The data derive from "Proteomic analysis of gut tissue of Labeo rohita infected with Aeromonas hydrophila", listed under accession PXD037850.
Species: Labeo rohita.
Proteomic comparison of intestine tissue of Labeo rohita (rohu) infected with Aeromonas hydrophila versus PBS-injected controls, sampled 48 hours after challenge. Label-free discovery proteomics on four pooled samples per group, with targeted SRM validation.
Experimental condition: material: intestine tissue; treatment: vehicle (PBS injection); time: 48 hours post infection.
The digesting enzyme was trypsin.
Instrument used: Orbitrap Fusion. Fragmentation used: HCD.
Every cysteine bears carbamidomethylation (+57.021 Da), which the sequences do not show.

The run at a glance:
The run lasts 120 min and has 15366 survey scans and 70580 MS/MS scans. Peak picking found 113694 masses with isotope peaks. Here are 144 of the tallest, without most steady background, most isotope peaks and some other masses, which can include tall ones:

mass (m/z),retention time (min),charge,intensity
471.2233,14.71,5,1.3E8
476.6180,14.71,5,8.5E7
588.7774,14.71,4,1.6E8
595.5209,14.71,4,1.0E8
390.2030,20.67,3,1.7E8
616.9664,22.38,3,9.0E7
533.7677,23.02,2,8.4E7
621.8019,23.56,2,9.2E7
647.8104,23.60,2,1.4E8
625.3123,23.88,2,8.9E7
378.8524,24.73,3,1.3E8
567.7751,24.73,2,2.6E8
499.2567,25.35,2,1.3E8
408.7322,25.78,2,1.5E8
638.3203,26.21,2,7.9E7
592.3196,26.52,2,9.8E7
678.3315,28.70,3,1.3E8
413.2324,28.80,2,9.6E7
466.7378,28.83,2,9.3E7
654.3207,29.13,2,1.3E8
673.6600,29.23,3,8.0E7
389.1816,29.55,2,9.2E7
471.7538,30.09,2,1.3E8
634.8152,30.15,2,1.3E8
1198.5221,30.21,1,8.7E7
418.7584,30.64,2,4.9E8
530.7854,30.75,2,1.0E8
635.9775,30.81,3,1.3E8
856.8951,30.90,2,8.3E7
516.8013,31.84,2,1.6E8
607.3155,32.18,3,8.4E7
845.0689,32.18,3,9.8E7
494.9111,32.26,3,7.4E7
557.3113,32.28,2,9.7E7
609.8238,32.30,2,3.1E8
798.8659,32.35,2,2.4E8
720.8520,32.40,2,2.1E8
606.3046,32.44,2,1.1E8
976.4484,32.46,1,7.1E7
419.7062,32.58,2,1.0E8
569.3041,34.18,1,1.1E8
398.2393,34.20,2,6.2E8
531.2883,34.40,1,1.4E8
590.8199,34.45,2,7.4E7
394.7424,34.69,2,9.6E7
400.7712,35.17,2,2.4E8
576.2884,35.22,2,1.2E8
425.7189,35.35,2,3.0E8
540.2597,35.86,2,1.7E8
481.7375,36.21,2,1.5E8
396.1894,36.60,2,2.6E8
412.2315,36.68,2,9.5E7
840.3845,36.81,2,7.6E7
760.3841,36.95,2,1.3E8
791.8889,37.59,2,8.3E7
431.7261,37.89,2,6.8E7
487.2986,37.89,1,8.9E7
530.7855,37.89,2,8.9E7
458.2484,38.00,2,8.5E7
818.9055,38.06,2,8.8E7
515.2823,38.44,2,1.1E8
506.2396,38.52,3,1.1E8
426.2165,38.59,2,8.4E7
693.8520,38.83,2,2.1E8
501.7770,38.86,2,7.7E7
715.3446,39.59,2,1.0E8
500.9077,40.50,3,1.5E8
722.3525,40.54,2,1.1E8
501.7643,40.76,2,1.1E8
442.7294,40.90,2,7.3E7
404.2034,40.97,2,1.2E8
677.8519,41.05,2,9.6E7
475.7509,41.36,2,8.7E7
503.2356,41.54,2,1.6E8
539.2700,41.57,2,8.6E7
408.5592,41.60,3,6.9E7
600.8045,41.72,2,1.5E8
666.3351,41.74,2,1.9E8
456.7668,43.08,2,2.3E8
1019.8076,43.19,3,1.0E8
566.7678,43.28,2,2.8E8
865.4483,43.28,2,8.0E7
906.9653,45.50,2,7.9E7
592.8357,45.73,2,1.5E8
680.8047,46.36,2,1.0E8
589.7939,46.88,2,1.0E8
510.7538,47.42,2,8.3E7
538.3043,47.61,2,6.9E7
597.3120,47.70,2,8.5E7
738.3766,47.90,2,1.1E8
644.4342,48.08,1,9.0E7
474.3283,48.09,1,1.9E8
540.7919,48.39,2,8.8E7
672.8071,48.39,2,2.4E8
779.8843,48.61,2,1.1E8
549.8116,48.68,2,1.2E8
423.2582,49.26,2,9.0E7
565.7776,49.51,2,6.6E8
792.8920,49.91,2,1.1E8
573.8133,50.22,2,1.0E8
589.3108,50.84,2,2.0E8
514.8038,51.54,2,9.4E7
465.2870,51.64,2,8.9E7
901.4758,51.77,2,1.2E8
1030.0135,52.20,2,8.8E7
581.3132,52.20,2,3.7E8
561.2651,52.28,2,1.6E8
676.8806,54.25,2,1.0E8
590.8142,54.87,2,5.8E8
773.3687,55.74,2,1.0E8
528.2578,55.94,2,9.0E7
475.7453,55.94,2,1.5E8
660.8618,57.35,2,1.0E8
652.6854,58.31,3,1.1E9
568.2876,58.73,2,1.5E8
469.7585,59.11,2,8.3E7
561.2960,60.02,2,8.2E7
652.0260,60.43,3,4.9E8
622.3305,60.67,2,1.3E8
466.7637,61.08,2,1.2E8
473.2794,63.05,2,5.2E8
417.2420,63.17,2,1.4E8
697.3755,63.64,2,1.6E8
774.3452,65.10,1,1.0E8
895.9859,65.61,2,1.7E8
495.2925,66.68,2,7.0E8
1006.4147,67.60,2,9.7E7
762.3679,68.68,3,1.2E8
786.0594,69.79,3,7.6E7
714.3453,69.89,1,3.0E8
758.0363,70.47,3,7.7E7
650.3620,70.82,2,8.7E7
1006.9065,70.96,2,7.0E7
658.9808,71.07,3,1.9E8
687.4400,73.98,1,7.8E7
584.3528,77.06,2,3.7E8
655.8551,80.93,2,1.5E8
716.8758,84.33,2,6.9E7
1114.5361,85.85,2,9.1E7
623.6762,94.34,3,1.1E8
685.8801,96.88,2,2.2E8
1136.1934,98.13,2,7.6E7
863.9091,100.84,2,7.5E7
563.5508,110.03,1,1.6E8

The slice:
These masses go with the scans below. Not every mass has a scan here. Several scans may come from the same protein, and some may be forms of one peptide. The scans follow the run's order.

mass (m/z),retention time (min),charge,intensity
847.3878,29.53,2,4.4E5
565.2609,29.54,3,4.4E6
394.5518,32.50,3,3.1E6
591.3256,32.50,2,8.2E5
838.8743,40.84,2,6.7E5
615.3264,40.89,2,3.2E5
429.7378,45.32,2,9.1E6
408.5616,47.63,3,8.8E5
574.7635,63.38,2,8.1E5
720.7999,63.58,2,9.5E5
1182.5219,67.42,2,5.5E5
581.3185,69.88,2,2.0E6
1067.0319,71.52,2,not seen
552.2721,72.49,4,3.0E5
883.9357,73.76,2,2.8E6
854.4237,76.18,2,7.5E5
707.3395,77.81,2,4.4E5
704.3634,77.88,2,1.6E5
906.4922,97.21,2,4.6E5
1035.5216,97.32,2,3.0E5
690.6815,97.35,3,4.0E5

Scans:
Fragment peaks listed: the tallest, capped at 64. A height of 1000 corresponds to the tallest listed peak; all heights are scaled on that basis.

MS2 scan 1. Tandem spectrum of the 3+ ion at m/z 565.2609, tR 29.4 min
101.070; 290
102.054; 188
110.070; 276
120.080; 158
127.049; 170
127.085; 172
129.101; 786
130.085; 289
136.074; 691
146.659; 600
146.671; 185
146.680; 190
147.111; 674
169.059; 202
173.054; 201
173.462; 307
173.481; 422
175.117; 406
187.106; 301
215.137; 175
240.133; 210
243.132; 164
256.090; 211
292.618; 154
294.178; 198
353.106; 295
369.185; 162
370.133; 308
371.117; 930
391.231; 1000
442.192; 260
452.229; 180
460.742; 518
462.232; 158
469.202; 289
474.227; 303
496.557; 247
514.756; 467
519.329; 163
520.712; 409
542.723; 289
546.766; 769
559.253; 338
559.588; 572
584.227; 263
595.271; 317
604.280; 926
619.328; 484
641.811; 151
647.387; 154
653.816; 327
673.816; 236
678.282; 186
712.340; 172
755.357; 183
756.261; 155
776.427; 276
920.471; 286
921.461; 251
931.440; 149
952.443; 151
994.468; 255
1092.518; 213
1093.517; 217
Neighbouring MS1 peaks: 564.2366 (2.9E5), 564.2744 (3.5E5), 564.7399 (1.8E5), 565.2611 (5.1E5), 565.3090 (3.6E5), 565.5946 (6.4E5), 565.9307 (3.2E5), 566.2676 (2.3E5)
Shortlist:
- QGSDVDGDGSEQKPFK | 0.99
Source protein: Asparagine--tRNA ligase, cytoplasmic (ROHU_030033, A0A498M1S6)
Assignments: 147.111 (y1 +K), 294.178 (y2 +F), 391.231 (y3 +P), 519.329 (y4 +K), 647.387 (y5 +Q), 776.427 (y6 +E), 920.471 (y8 +GS), 460.742 (y8++), 1092.518 (y10 +GD), 546.766 (y10++), 604.280 (y11++ +D), 653.816 (y12++ +V), 129.101 (y1-H2O), 130.085 (y1-NH3), 452.229 (y8-NH3++), 595.271 (y11-H2O++), 169.059 (b2-NH3), 256.090 (b3-NH3), 370.133 (b4-H2O), 371.117 (b4-NH3), 469.202 (b5-H2O), 584.227 (b6-H2O), 756.261 (b8-H2O), 101.070 (a1), 559.253 (precursor-H2O+++), 559.588 (precursor-NH3+++), 173.054 (internal-DG), 102.054 (E immonium), 120.080 (F immonium), 1093.517 (y10 isotope)

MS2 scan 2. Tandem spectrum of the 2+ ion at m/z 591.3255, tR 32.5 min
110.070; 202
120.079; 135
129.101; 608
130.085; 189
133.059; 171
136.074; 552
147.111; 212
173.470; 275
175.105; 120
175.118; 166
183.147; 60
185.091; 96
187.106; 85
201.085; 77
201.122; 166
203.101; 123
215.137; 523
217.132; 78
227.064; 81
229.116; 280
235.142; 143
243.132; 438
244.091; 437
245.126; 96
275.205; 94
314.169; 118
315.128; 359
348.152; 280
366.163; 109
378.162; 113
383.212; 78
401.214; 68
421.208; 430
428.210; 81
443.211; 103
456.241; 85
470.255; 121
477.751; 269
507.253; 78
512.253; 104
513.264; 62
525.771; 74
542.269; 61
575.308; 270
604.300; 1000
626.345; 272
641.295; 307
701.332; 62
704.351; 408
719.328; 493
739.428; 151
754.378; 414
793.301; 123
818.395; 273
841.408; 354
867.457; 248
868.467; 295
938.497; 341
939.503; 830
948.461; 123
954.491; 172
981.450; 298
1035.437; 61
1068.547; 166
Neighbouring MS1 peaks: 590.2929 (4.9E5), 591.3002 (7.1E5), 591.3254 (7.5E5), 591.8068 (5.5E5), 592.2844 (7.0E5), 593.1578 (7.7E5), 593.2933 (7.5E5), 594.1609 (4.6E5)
Shortlist:
- LEAEISTYKK | 0.99
Source protein: Type I cytoskeletal 18-like protein (ROHU_011715, A0A498L6M3)
Assignments: 147.111 (y1 +K), 275.205 (y2 +K), 626.345 (y5 +STY), 739.428 (y6 +I), 868.467 (y7 +E), 939.503 (y8 +A), 470.255 (y8++), 1068.547 (y9 +E), 243.132 (b2 +LE), 314.169 (b3 +A), 443.211 (b4 +E), 129.101 (y1-H2O), 130.085 (y1-NH3), 525.771 (y9-H2O++), 215.137 (a2), 136.074 (Y immonium)
Likely interfering peptide: DQALIEEHAR (2+), giving 175.118 (y1), 244.091 (b2), 315.128 (b3), 383.212 (y3), 428.210 (b4), 512.253 (y4), 641.295 (y5), 754.378 (y6), 867.457 (y7), 938.497 (y8)

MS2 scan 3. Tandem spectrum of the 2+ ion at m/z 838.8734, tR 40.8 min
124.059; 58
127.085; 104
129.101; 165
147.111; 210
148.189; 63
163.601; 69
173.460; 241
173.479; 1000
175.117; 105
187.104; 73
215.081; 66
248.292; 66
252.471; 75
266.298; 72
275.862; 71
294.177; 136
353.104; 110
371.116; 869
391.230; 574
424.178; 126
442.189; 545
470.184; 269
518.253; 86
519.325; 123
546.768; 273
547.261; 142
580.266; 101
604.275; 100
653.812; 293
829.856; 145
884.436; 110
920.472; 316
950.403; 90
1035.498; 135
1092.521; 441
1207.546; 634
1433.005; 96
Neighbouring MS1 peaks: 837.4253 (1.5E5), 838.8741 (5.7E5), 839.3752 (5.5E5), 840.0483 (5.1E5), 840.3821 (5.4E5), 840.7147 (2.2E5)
Relative to scan 1, the neutral mass is about 17.03 Da lighter. The peaks in common include that scan's y2, y3, y4, y8, y10, y10++, y11++ and y12++.
Shortlist:
- (-17.03)-QGSDVDGDGSEQKPFK | 0.99
Source protein: Asparagine--tRNA ligase, cytoplasmic (ROHU_030033, A0A498M1S6)
Assignments: 147.111 (y1 +K), 294.177 (y2 +F), 391.230 (y3 +P), 519.325 (y4 +K), 920.472 (y8), 1035.498 (y9 +D), 518.253 (y9++), 1092.521 (y10 +G), 546.768 (y10++), 1207.546 (y11 +D), 604.275 (y11++), 653.812 (y12++ +V), 371.116 (b4), 470.184 (b5 +V), 129.101 (y1-H2O), 353.104 (b4-H2O), 442.189 (a5), 829.856 (precursor-H2O++)

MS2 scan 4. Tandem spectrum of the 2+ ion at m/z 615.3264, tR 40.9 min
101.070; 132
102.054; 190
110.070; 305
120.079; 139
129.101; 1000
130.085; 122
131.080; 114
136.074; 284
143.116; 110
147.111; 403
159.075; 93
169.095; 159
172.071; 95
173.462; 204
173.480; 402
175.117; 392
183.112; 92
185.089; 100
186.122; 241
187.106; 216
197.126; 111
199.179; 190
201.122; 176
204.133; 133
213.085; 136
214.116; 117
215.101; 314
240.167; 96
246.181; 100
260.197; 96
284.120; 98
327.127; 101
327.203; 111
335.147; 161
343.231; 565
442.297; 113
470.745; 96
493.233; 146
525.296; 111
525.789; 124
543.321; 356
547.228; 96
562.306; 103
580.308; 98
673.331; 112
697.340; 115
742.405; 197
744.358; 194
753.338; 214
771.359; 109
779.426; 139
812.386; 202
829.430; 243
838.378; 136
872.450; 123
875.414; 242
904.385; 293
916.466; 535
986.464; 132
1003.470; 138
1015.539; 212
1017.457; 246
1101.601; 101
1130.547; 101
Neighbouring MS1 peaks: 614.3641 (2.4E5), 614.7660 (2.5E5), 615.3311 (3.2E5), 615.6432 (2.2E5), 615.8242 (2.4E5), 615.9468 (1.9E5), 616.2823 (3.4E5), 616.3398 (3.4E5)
Shortlist:
- VDVSSGQDVPVK | 0.90
Source protein: Protein amnionless (H4Q32_010595, A0ABQ8MVQ4)
Assignments: 147.111 (y1 +K), 246.181 (y2 +V), 343.231 (y3 +P), 442.297 (y4 +V), 742.405 (y7 +GQD), 829.430 (y8 +S), 916.466 (y9 +S), 1015.539 (y10 +V), 1130.547 (y11 +D), 215.101 (b2 +VD), 129.101 (y1-H2O), 130.085 (y1-NH3), 187.106 (a2), 101.070 (Q immonium)

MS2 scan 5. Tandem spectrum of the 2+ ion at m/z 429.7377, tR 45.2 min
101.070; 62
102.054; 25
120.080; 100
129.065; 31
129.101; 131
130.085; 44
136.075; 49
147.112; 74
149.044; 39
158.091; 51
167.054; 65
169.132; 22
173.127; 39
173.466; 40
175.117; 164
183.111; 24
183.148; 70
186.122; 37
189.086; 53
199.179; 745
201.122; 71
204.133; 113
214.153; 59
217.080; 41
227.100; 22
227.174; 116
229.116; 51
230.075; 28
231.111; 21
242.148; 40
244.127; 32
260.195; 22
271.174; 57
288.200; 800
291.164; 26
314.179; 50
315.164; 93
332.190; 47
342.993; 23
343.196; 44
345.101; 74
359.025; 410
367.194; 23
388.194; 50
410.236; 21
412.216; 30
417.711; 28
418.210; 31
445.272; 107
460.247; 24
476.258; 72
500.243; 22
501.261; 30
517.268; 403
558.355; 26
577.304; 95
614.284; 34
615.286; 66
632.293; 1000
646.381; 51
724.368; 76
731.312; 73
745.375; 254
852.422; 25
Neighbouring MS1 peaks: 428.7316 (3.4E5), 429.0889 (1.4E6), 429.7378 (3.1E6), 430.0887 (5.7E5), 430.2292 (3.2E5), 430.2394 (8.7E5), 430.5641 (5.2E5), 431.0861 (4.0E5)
Shortlist:
- LLDGGDLR | 0.99
Source protein: Type I cytoskeletal 18-like protein (ROHU_011715, A0A498L6M3)
Assignments: 175.117 (y1 +R), 288.200 (y2 +L), 460.247 (y4 +GD), 517.268 (y5 +G), 632.293 (y6 +D), 745.375 (y7 +L), 227.174 (b2 +LL), 158.091 (y1-NH3), 271.174 (y2-NH3), 500.243 (y5-NH3), 614.284 (y6-H2O), 199.179 (a2), 201.122 (internal-LD-CO), 229.116 (internal-LD), 230.075 (internal-DGG), 345.101 (internal-DGGD)

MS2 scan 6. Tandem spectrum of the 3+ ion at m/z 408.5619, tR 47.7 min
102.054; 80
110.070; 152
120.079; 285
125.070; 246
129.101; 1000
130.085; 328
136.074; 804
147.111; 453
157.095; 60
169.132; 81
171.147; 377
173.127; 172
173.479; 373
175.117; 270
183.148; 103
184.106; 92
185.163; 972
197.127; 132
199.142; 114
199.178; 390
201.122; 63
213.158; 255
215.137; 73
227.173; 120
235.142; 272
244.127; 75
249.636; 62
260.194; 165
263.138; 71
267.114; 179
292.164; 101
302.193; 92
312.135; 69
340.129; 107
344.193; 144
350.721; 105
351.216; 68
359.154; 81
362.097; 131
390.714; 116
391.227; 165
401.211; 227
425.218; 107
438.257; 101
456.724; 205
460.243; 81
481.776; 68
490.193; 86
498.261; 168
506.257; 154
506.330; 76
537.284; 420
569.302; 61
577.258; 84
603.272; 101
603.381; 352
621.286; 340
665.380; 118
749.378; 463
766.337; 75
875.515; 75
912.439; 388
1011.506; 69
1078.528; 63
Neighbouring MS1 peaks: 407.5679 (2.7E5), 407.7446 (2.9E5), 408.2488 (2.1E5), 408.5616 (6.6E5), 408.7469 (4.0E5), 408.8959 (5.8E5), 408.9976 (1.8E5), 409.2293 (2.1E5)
Shortlist:
- IVVYKDDMLK | 0.99
Source protein: Deoxyribonuclease (ROHU_015971, A0A498NLQ4)
Assignments: 147.111 (y1 +K), 260.194 (y2 +L), 506.257 (y4 +DM), 621.286 (y5 +D), 749.378 (y6 +K), 912.439 (y7 +Y), 456.724 (y7++), 1011.506 (y8 +V), 213.158 (b2 +IV), 603.381 (b5 +VYK), 302.193 (b5++), 129.101 (y1-H2O), 130.085 (y1-NH3), 603.272 (y5-H2O), 185.163 (a2), 359.154 (internal-KDD), 362.097 (internal-DDM), 391.227 (internal-VYK), 490.193 (internal-KDDM), 136.074 (Y immonium)

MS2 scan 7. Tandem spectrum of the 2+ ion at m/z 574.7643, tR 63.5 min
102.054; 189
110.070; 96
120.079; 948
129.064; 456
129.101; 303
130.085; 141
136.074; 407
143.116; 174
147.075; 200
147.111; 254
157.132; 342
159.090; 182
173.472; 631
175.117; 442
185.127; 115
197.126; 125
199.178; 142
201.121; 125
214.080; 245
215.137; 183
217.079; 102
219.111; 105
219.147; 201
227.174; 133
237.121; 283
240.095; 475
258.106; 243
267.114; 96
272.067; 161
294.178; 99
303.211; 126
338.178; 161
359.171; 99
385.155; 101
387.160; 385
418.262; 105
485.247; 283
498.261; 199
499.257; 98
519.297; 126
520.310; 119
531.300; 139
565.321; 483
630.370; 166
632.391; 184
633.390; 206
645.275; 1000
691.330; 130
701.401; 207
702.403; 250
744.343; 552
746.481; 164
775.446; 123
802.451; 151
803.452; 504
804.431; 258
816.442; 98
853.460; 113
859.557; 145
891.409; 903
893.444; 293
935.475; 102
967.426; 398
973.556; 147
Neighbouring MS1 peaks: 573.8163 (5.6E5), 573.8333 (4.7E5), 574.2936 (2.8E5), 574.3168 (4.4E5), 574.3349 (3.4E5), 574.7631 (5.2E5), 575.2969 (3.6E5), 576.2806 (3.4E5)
Shortlist:
- EQFVCFYR | 0.99
Source protein: Deoxyribonuclease (ROHU_015971, A0A498NLQ4)
Assignments: 175.117 (y1 +R), 338.178 (y2 +Y), 485.247 (y3 +F), 645.275 (y4 +C), 744.343 (y5 +V), 891.409 (y6 +F), 258.106 (b2 +EQ), 240.095 (b2-H2O), 387.160 (b3-H2O), 102.054 (a1), 120.079 (F immonium), 136.074 (Y immonium)
Likely interfering peptide: SSGLTAVWVAR (2+), giving 531.300 (y4), 630.370 (y5), 701.401 (y6), 802.451 (y7)

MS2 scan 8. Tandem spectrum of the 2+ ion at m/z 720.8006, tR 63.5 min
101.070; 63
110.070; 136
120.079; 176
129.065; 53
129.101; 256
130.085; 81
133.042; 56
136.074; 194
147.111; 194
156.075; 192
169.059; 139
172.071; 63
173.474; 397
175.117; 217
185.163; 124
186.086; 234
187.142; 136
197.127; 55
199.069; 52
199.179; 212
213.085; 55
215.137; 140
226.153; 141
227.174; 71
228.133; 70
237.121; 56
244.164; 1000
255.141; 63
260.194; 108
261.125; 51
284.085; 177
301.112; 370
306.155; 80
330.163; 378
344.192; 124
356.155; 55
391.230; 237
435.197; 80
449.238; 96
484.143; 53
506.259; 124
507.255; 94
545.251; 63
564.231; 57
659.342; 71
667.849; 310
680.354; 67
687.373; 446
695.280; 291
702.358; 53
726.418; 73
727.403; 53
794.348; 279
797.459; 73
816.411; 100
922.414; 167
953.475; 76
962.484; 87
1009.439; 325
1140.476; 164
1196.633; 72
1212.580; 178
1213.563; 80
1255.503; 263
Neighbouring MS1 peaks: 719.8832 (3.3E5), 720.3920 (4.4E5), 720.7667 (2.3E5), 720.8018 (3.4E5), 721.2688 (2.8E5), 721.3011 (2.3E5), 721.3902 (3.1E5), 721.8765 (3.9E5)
Shortlist:
- GQDMSQVMEEMR | 0.99
Source protein: Type I cytoskeletal 18-like protein (ROHU_011715, A0A498L6M3)
Assignments: 175.117 (y1 +R), 306.155 (y2 +M), 435.197 (y3 +E), 695.280 (y5 +ME), 794.348 (y6 +V), 922.414 (y7 +Q), 1009.439 (y8 +S), 1140.476 (y9 +M), 1255.503 (y10 +D), 186.086 (b2 +GQ), 301.112 (b3 +D), 169.059 (b2-NH3), 284.085 (b3-NH3), 101.070 (Q immonium)

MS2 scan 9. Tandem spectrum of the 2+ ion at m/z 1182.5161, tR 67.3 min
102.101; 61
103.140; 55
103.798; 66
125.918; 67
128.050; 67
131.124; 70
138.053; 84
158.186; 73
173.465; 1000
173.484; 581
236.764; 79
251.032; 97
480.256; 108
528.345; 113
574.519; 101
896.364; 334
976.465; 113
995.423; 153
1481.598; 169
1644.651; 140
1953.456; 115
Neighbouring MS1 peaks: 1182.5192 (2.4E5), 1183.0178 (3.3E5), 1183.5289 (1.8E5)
Shortlist:
- LVDTYQYEDNQVGDEDAFSR | 0.60
Source protein: Deoxyribonuclease (ROHU_015971, A0A498NLQ4), if the peptide is right
Assignments: 480.256 (y4), 896.364 (y8), 1481.598 (y13), 1644.651 (y14 +Y), 995.423 (b8-NH3)

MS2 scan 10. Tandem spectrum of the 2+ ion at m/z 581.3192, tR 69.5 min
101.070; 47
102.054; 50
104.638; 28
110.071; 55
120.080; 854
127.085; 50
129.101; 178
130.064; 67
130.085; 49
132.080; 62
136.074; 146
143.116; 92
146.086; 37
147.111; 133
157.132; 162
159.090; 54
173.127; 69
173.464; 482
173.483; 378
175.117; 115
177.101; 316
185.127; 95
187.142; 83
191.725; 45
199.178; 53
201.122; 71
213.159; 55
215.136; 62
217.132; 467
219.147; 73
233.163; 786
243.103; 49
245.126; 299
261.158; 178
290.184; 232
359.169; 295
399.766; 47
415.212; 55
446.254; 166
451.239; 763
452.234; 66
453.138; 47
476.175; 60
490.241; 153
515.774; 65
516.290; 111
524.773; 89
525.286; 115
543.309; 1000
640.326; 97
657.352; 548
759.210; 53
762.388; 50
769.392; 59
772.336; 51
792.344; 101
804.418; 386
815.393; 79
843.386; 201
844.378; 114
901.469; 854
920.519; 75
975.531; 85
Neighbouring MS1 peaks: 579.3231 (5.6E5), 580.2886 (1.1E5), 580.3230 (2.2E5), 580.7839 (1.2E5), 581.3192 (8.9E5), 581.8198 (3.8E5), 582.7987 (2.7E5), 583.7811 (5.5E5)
Shortlist:
- LFPFNPPTTK | 0.99
Source protein: Asparagine--tRNA ligase, cytoplasmic (ROHU_030033, A0A498M1S6)
Assignments: 147.111 (y1 +K), 446.254 (y4 +PTT), 543.309 (y5 +P), 657.352 (y6 +N), 804.418 (y7 +F), 901.469 (y8 +P), 451.239 (y8++), 524.773 (y9++ +F), 261.158 (b2 +LF), 129.101 (y1-H2O), 130.085 (y1-NH3), 640.326 (y6-NH3), 233.163 (a2), 217.132 (internal-FP-CO), 245.126 (internal-FP), 359.169 (internal-PFN), 120.080 (F immonium)

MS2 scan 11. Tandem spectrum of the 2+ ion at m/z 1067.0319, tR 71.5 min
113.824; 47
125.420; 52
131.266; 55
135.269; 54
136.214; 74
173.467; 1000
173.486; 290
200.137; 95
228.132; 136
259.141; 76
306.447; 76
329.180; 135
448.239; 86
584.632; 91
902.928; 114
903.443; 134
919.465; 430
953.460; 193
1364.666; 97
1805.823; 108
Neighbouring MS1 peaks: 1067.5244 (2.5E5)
Shortlist:
- NITPLDDSGSTLPSSSLDSVK | 0.90
Source protein: Protein kinase C (ROHU_021861, A0A498MTD2)
Assignments: 448.239 (y4), 919.465 (y9), 1364.666 (y14), 902.928 (y18++), 953.460 (y19++ +T), 228.132 (b2 +NI), 329.180 (b3 +T), 200.137 (a2)

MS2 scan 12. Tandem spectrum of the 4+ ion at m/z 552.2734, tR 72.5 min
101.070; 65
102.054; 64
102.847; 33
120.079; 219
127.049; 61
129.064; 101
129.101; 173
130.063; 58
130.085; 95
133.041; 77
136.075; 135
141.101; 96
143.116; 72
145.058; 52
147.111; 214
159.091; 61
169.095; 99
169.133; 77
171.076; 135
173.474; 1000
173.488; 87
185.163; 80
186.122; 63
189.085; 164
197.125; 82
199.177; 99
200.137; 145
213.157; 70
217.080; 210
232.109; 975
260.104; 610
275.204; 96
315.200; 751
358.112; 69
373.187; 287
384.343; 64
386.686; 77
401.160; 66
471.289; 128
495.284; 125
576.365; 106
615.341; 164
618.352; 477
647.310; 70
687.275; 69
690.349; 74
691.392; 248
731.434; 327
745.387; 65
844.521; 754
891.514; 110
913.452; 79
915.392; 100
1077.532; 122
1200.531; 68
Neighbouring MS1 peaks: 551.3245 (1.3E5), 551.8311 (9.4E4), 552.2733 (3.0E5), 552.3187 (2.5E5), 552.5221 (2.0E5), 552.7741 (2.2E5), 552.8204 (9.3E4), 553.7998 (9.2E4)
Shortlist:
- TDTDFHWLIGDDVDTTVKK | 0.90
Source protein: Deoxyribonuclease (ROHU_015971, A0A498NLQ4)
Assignments: 147.111 (y1 +K), 275.204 (y2 +K), 576.365 (y5 +TTV), 691.392 (y6 +D), 1077.532 (y10), 745.387 (y13++ +WLI), 217.080 (b2 +TD), 129.101 (y1-H2O), 130.085 (y1-NH3), 189.085 (a2), 120.079 (F immonium), 159.091 (W immonium)
Likely interfering peptide: CVLIFGVPAK (2+), giving 260.104 (b2), 315.200 (y3), 373.187 (b3), 471.289 (y5), 618.352 (y6), 731.434 (y7), 844.521 (y8)

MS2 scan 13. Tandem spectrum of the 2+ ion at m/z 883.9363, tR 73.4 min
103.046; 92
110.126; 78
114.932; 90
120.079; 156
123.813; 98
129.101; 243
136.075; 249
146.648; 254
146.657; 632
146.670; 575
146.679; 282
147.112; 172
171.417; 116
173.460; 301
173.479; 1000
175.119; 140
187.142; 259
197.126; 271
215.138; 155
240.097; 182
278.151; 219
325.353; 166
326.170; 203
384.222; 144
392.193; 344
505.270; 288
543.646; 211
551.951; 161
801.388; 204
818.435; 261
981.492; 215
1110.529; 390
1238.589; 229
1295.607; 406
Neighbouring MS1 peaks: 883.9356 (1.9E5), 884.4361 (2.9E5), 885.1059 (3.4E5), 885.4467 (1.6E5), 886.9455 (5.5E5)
Shortlist:
- ITEQGQEYEALLNMK | 0.99
Source protein: Type I cytoskeletal 18-like protein (ROHU_011715, A0A498L6M3)
Assignments: 147.112 (y1 +K), 278.151 (y2 +M), 392.193 (y3 +N), 505.270 (y4 +L), 818.435 (y7 +EAL), 981.492 (y8 +Y), 1110.529 (y9 +E), 1238.589 (y10 +Q), 1295.607 (y11 +G), 215.138 (b2 +IT), 129.101 (y1-H2O), 197.126 (b2-H2O), 326.170 (b3-H2O), 187.142 (a2), 136.075 (Y immonium)

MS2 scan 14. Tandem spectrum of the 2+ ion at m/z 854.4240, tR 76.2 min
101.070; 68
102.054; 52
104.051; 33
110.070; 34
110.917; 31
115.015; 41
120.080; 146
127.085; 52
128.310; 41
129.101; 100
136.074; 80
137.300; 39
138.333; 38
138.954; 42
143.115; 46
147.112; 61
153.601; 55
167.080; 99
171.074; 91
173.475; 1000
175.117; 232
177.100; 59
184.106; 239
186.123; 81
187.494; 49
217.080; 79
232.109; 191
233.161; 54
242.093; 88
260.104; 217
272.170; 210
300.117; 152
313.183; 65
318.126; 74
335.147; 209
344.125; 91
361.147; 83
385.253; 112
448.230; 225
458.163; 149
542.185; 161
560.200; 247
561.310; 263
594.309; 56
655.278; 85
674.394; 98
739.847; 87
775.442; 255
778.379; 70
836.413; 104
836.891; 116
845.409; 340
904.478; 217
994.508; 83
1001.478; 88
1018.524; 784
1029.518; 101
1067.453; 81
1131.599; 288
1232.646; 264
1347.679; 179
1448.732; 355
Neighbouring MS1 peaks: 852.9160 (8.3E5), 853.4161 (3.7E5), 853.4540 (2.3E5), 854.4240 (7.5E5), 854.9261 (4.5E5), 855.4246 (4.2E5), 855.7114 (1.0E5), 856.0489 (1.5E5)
Shortlist:
- QMTDTINETILLCR | 0.99
Source protein: Asparagine--tRNA ligase, cytoplasmic (ROHU_030033, A0A498M1S6)
Assignments: 175.117 (y1 +R), 335.147 (y2 +C), 448.230 (y3 +L), 561.310 (y4 +L), 674.394 (y5 +I), 775.442 (y6 +T), 904.478 (y7 +E), 1018.524 (y8 +N), 1131.599 (y9 +I), 1232.646 (y10 +T), 1347.679 (y11 +D), 1448.732 (y12 +T), 260.104 (b2 +QM), 361.147 (b3 +T), 318.126 (y2-NH3), 242.093 (b2-H2O), 344.125 (b3-NH3), 458.163 (b4-H2O), 560.200 (b5-NH3), 101.070 (a1), 232.109 (a2), 845.409 (precursor-H2O++), 217.080 (internal-TD), 102.054 (E immonium), 104.051 (M immonium)

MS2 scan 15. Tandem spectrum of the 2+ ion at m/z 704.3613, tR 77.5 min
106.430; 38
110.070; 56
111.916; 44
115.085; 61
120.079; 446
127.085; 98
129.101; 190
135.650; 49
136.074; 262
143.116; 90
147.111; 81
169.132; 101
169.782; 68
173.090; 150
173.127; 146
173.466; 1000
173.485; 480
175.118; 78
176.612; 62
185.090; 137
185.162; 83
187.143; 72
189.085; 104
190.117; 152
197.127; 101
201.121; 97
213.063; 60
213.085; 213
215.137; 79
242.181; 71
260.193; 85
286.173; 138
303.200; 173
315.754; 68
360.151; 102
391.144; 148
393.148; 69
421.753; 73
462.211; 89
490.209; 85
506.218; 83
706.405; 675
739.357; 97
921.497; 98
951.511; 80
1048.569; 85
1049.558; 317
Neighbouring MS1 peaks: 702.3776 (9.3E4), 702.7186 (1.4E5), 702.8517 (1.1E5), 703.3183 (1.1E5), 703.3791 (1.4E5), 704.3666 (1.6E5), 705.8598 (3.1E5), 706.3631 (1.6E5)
Shortlist:
- DPFPVIYVDSQK | 0.90
Source protein: Asparagine--tRNA ligase, cytoplasmic (ROHU_030033, A0A498M1S6)
Assignments: 147.111 (y1 +K), 739.357 (y6), 951.511 (y8 +VI), 1048.569 (y9 +P), 213.085 (b2 +DP), 360.151 (b3 +F), 129.101 (y1-H2O), 185.090 (a2), 120.079 (F immonium), 136.074 (Y immonium)

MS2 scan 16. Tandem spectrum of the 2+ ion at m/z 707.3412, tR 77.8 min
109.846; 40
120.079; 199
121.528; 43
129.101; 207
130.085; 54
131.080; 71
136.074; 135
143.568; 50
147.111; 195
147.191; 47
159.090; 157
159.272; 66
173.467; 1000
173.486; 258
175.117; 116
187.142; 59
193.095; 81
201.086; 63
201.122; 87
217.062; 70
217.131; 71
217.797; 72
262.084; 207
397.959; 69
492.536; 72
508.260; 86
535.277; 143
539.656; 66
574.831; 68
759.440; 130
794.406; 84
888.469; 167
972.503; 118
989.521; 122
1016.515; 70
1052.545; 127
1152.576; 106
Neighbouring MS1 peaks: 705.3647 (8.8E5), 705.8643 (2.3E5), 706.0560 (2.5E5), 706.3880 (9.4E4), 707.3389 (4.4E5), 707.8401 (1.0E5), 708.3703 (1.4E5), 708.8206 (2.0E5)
Shortlist:
- M(+15.99)NYTEAIEWLK | 0.99
Source protein: Asparagine--tRNA ligase, cytoplasmic (ROHU_030033, A0A498M1S6)
Assignments: 147.111 (y1 +K), 759.440 (y6), 888.469 (y7 +E), 989.521 (y8 +T), 1152.576 (y9 +Y), 262.084 (b2 +M(+15.99)N), 129.101 (y1-H2O), 130.085 (y1-NH3), 972.503 (y8-NH3), 136.074 (Y immonium), 159.090 (W immonium)

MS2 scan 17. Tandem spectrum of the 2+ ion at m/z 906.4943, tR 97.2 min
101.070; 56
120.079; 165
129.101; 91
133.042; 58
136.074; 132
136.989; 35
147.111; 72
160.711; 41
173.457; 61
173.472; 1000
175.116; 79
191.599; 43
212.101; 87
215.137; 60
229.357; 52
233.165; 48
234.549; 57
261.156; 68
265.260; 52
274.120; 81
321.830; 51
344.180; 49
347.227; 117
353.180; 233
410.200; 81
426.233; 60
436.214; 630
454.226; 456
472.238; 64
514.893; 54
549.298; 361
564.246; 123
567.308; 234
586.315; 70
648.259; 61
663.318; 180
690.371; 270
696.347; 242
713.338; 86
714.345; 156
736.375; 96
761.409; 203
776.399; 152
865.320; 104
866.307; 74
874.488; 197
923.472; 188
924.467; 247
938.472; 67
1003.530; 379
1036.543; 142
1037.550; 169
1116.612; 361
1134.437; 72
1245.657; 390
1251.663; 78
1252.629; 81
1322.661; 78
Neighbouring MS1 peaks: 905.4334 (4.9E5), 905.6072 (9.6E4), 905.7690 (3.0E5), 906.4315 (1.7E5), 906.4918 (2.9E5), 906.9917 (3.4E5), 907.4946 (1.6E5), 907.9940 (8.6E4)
Shortlist:
- (-17.03)-QIQTLEIELASQQSLK | 0.99
Source protein: Type I cytoskeletal 18-like protein (ROHU_011715, A0A498L6M3)
Assignments: 147.111 (y1 +K), 347.227 (y3 +SL), 690.371 (y6 +SQQ), 761.409 (y7 +A), 874.488 (y8 +L), 1003.530 (y9 +E), 1116.612 (y10 +I), 1245.657 (y11 +E), 353.180 (b3 +(-17.03)-QIQ), 454.226 (b4 +T), 567.308 (b5 +L), 696.347 (b6 +E), 938.472 (b8 +IE), 129.101 (y1-H2O), 586.315 (y5-NH3), 436.214 (b4-H2O), 549.298 (b5-H2O), 426.233 (a4), 215.137 (internal-TL), 344.180 (internal-TLE), 472.238 (internal-QTLE), 101.070 (Q immonium)

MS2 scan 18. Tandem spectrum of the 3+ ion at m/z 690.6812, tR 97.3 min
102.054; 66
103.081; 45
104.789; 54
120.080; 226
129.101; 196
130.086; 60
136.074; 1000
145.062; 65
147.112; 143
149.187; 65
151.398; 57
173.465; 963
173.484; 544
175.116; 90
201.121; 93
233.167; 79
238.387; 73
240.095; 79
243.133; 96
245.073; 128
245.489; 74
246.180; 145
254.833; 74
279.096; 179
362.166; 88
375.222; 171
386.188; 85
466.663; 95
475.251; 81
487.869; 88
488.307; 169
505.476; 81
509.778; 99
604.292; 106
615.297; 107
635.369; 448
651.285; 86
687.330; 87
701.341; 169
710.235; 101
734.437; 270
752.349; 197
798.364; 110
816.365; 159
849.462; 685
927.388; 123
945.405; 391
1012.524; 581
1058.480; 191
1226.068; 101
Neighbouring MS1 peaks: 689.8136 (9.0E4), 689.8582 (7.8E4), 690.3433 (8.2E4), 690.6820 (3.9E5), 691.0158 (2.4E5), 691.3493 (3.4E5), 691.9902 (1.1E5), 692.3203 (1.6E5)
Shortlist:
- DSQKELDELYDVFLEVK | 0.99
Source protein: Deoxyribonuclease (ROHU_015971, A0A498NLQ4)
Assignments: 147.112 (y1 +K), 246.180 (y2 +V), 375.222 (y3 +E), 488.307 (y4 +L), 635.369 (y5 +F), 734.437 (y6 +V), 849.462 (y7 +D), 1012.524 (y8 +Y), 701.341 (b6), 816.365 (b7 +D), 945.405 (b8 +E), 1058.480 (b9 +L), 129.101 (y1-H2O), 130.086 (y1-NH3), 798.364 (b7-H2O), 927.388 (b8-H2O), 243.133 (internal-EL), 245.073 (internal-DE), 279.096 (internal-YD), 362.166 (internal-DVF), 475.251 (internal-DVFL), 102.054 (E immonium), 120.080 (F immonium), 136.074 (Y immonium)

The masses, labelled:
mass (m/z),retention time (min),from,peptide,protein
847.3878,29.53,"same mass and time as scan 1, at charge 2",QGSDVDGDGSEQKPFK,"Asparagine--tRNA ligase, cytoplasmic (A0A498M1S6)"
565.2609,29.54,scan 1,QGSDVDGDGSEQKPFK,"Asparagine--tRNA ligase, cytoplasmic (A0A498M1S6)"
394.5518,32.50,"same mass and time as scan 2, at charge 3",LEAEISTYKK,Type I cytoskeletal 18-like protein (A0A498L6M3)
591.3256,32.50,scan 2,LEAEISTYKK,Type I cytoskeletal 18-like protein (A0A498L6M3)
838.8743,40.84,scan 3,(-17.03)-QGSDVDGDGSEQKPFK,"Asparagine--tRNA ligase, cytoplasmic (A0A498M1S6)"
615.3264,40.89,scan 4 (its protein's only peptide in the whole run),VDVSSGQDVPVK,Protein amnionless (A0ABQ8MVQ4) (rests on one peptide)
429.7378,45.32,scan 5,LLDGGDLR,Type I cytoskeletal 18-like protein (A0A498L6M3)
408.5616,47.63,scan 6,IVVYKDDMLK,Deoxyribonuclease (A0A498NLQ4)
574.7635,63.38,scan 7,EQFVCFYR,Deoxyribonuclease (A0A498NLQ4)
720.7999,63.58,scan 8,GQDMSQVMEEMR,Type I cytoskeletal 18-like protein (A0A498L6M3)
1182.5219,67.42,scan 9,LVDTYQYEDNQVGDEDAFSR (uncertain),"Deoxyribonuclease (A0A498NLQ4), if the peptide is right"
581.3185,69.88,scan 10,LFPFNPPTTK,"Asparagine--tRNA ligase, cytoplasmic (A0A498M1S6)"
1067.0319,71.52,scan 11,NITPLDDSGSTLPSSSLDSVK,Protein kinase C (A0A498MTD2)
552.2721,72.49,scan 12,TDTDFHWLIGDDVDTTVKK,Deoxyribonuclease (A0A498NLQ4)
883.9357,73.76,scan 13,ITEQGQEYEALLNMK,Type I cytoskeletal 18-like protein (A0A498L6M3)
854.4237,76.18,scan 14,QMTDTINETILLCR,"Asparagine--tRNA ligase, cytoplasmic (A0A498M1S6)"
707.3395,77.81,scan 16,M(+15.99)NYTEAIEWLK,"Asparagine--tRNA ligase, cytoplasmic (A0A498M1S6)"
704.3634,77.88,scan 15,DPFPVIYVDSQK,"Asparagine--tRNA ligase, cytoplasmic (A0A498M1S6)"
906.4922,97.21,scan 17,(-17.03)-QIQTLEIELASQQSLK,Type I cytoskeletal 18-like protein (A0A498L6M3)
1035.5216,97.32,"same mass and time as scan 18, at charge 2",DSQKELDELYDVFLEVK,Deoxyribonuclease (A0A498NLQ4)
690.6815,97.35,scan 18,DSQKELDELYDVFLEVK,Deoxyribonuclease (A0A498NLQ4)

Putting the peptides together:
- Scans 1, 3, 10, 14, 15 and 16: 5 peptides of Asparagine--tRNA ligase, cytoplasmic (ROHU_030033, A0A498M1S6). These scans cover residues 180-189, 199-214, 226-237, 556-566 and 591-604 of its 713 residues.
- Scans 2, 5, 8, 13 and 17: 5 peptides of Type I cytoskeletal 18-like protein (ROHU_011715, A0A498L6M3). These scans cover residues 250-261, 310-325, 364-378 and 381-398 of its 409 residues.
- Scans 6, 7, 12 and 18: 4 peptides of Deoxyribonuclease (ROHU_015971, A0A498NLQ4). These scans cover residues 85-92, 145-161, 194-212 and 221-230 of its 287 residues. Scan 9 may belong here too.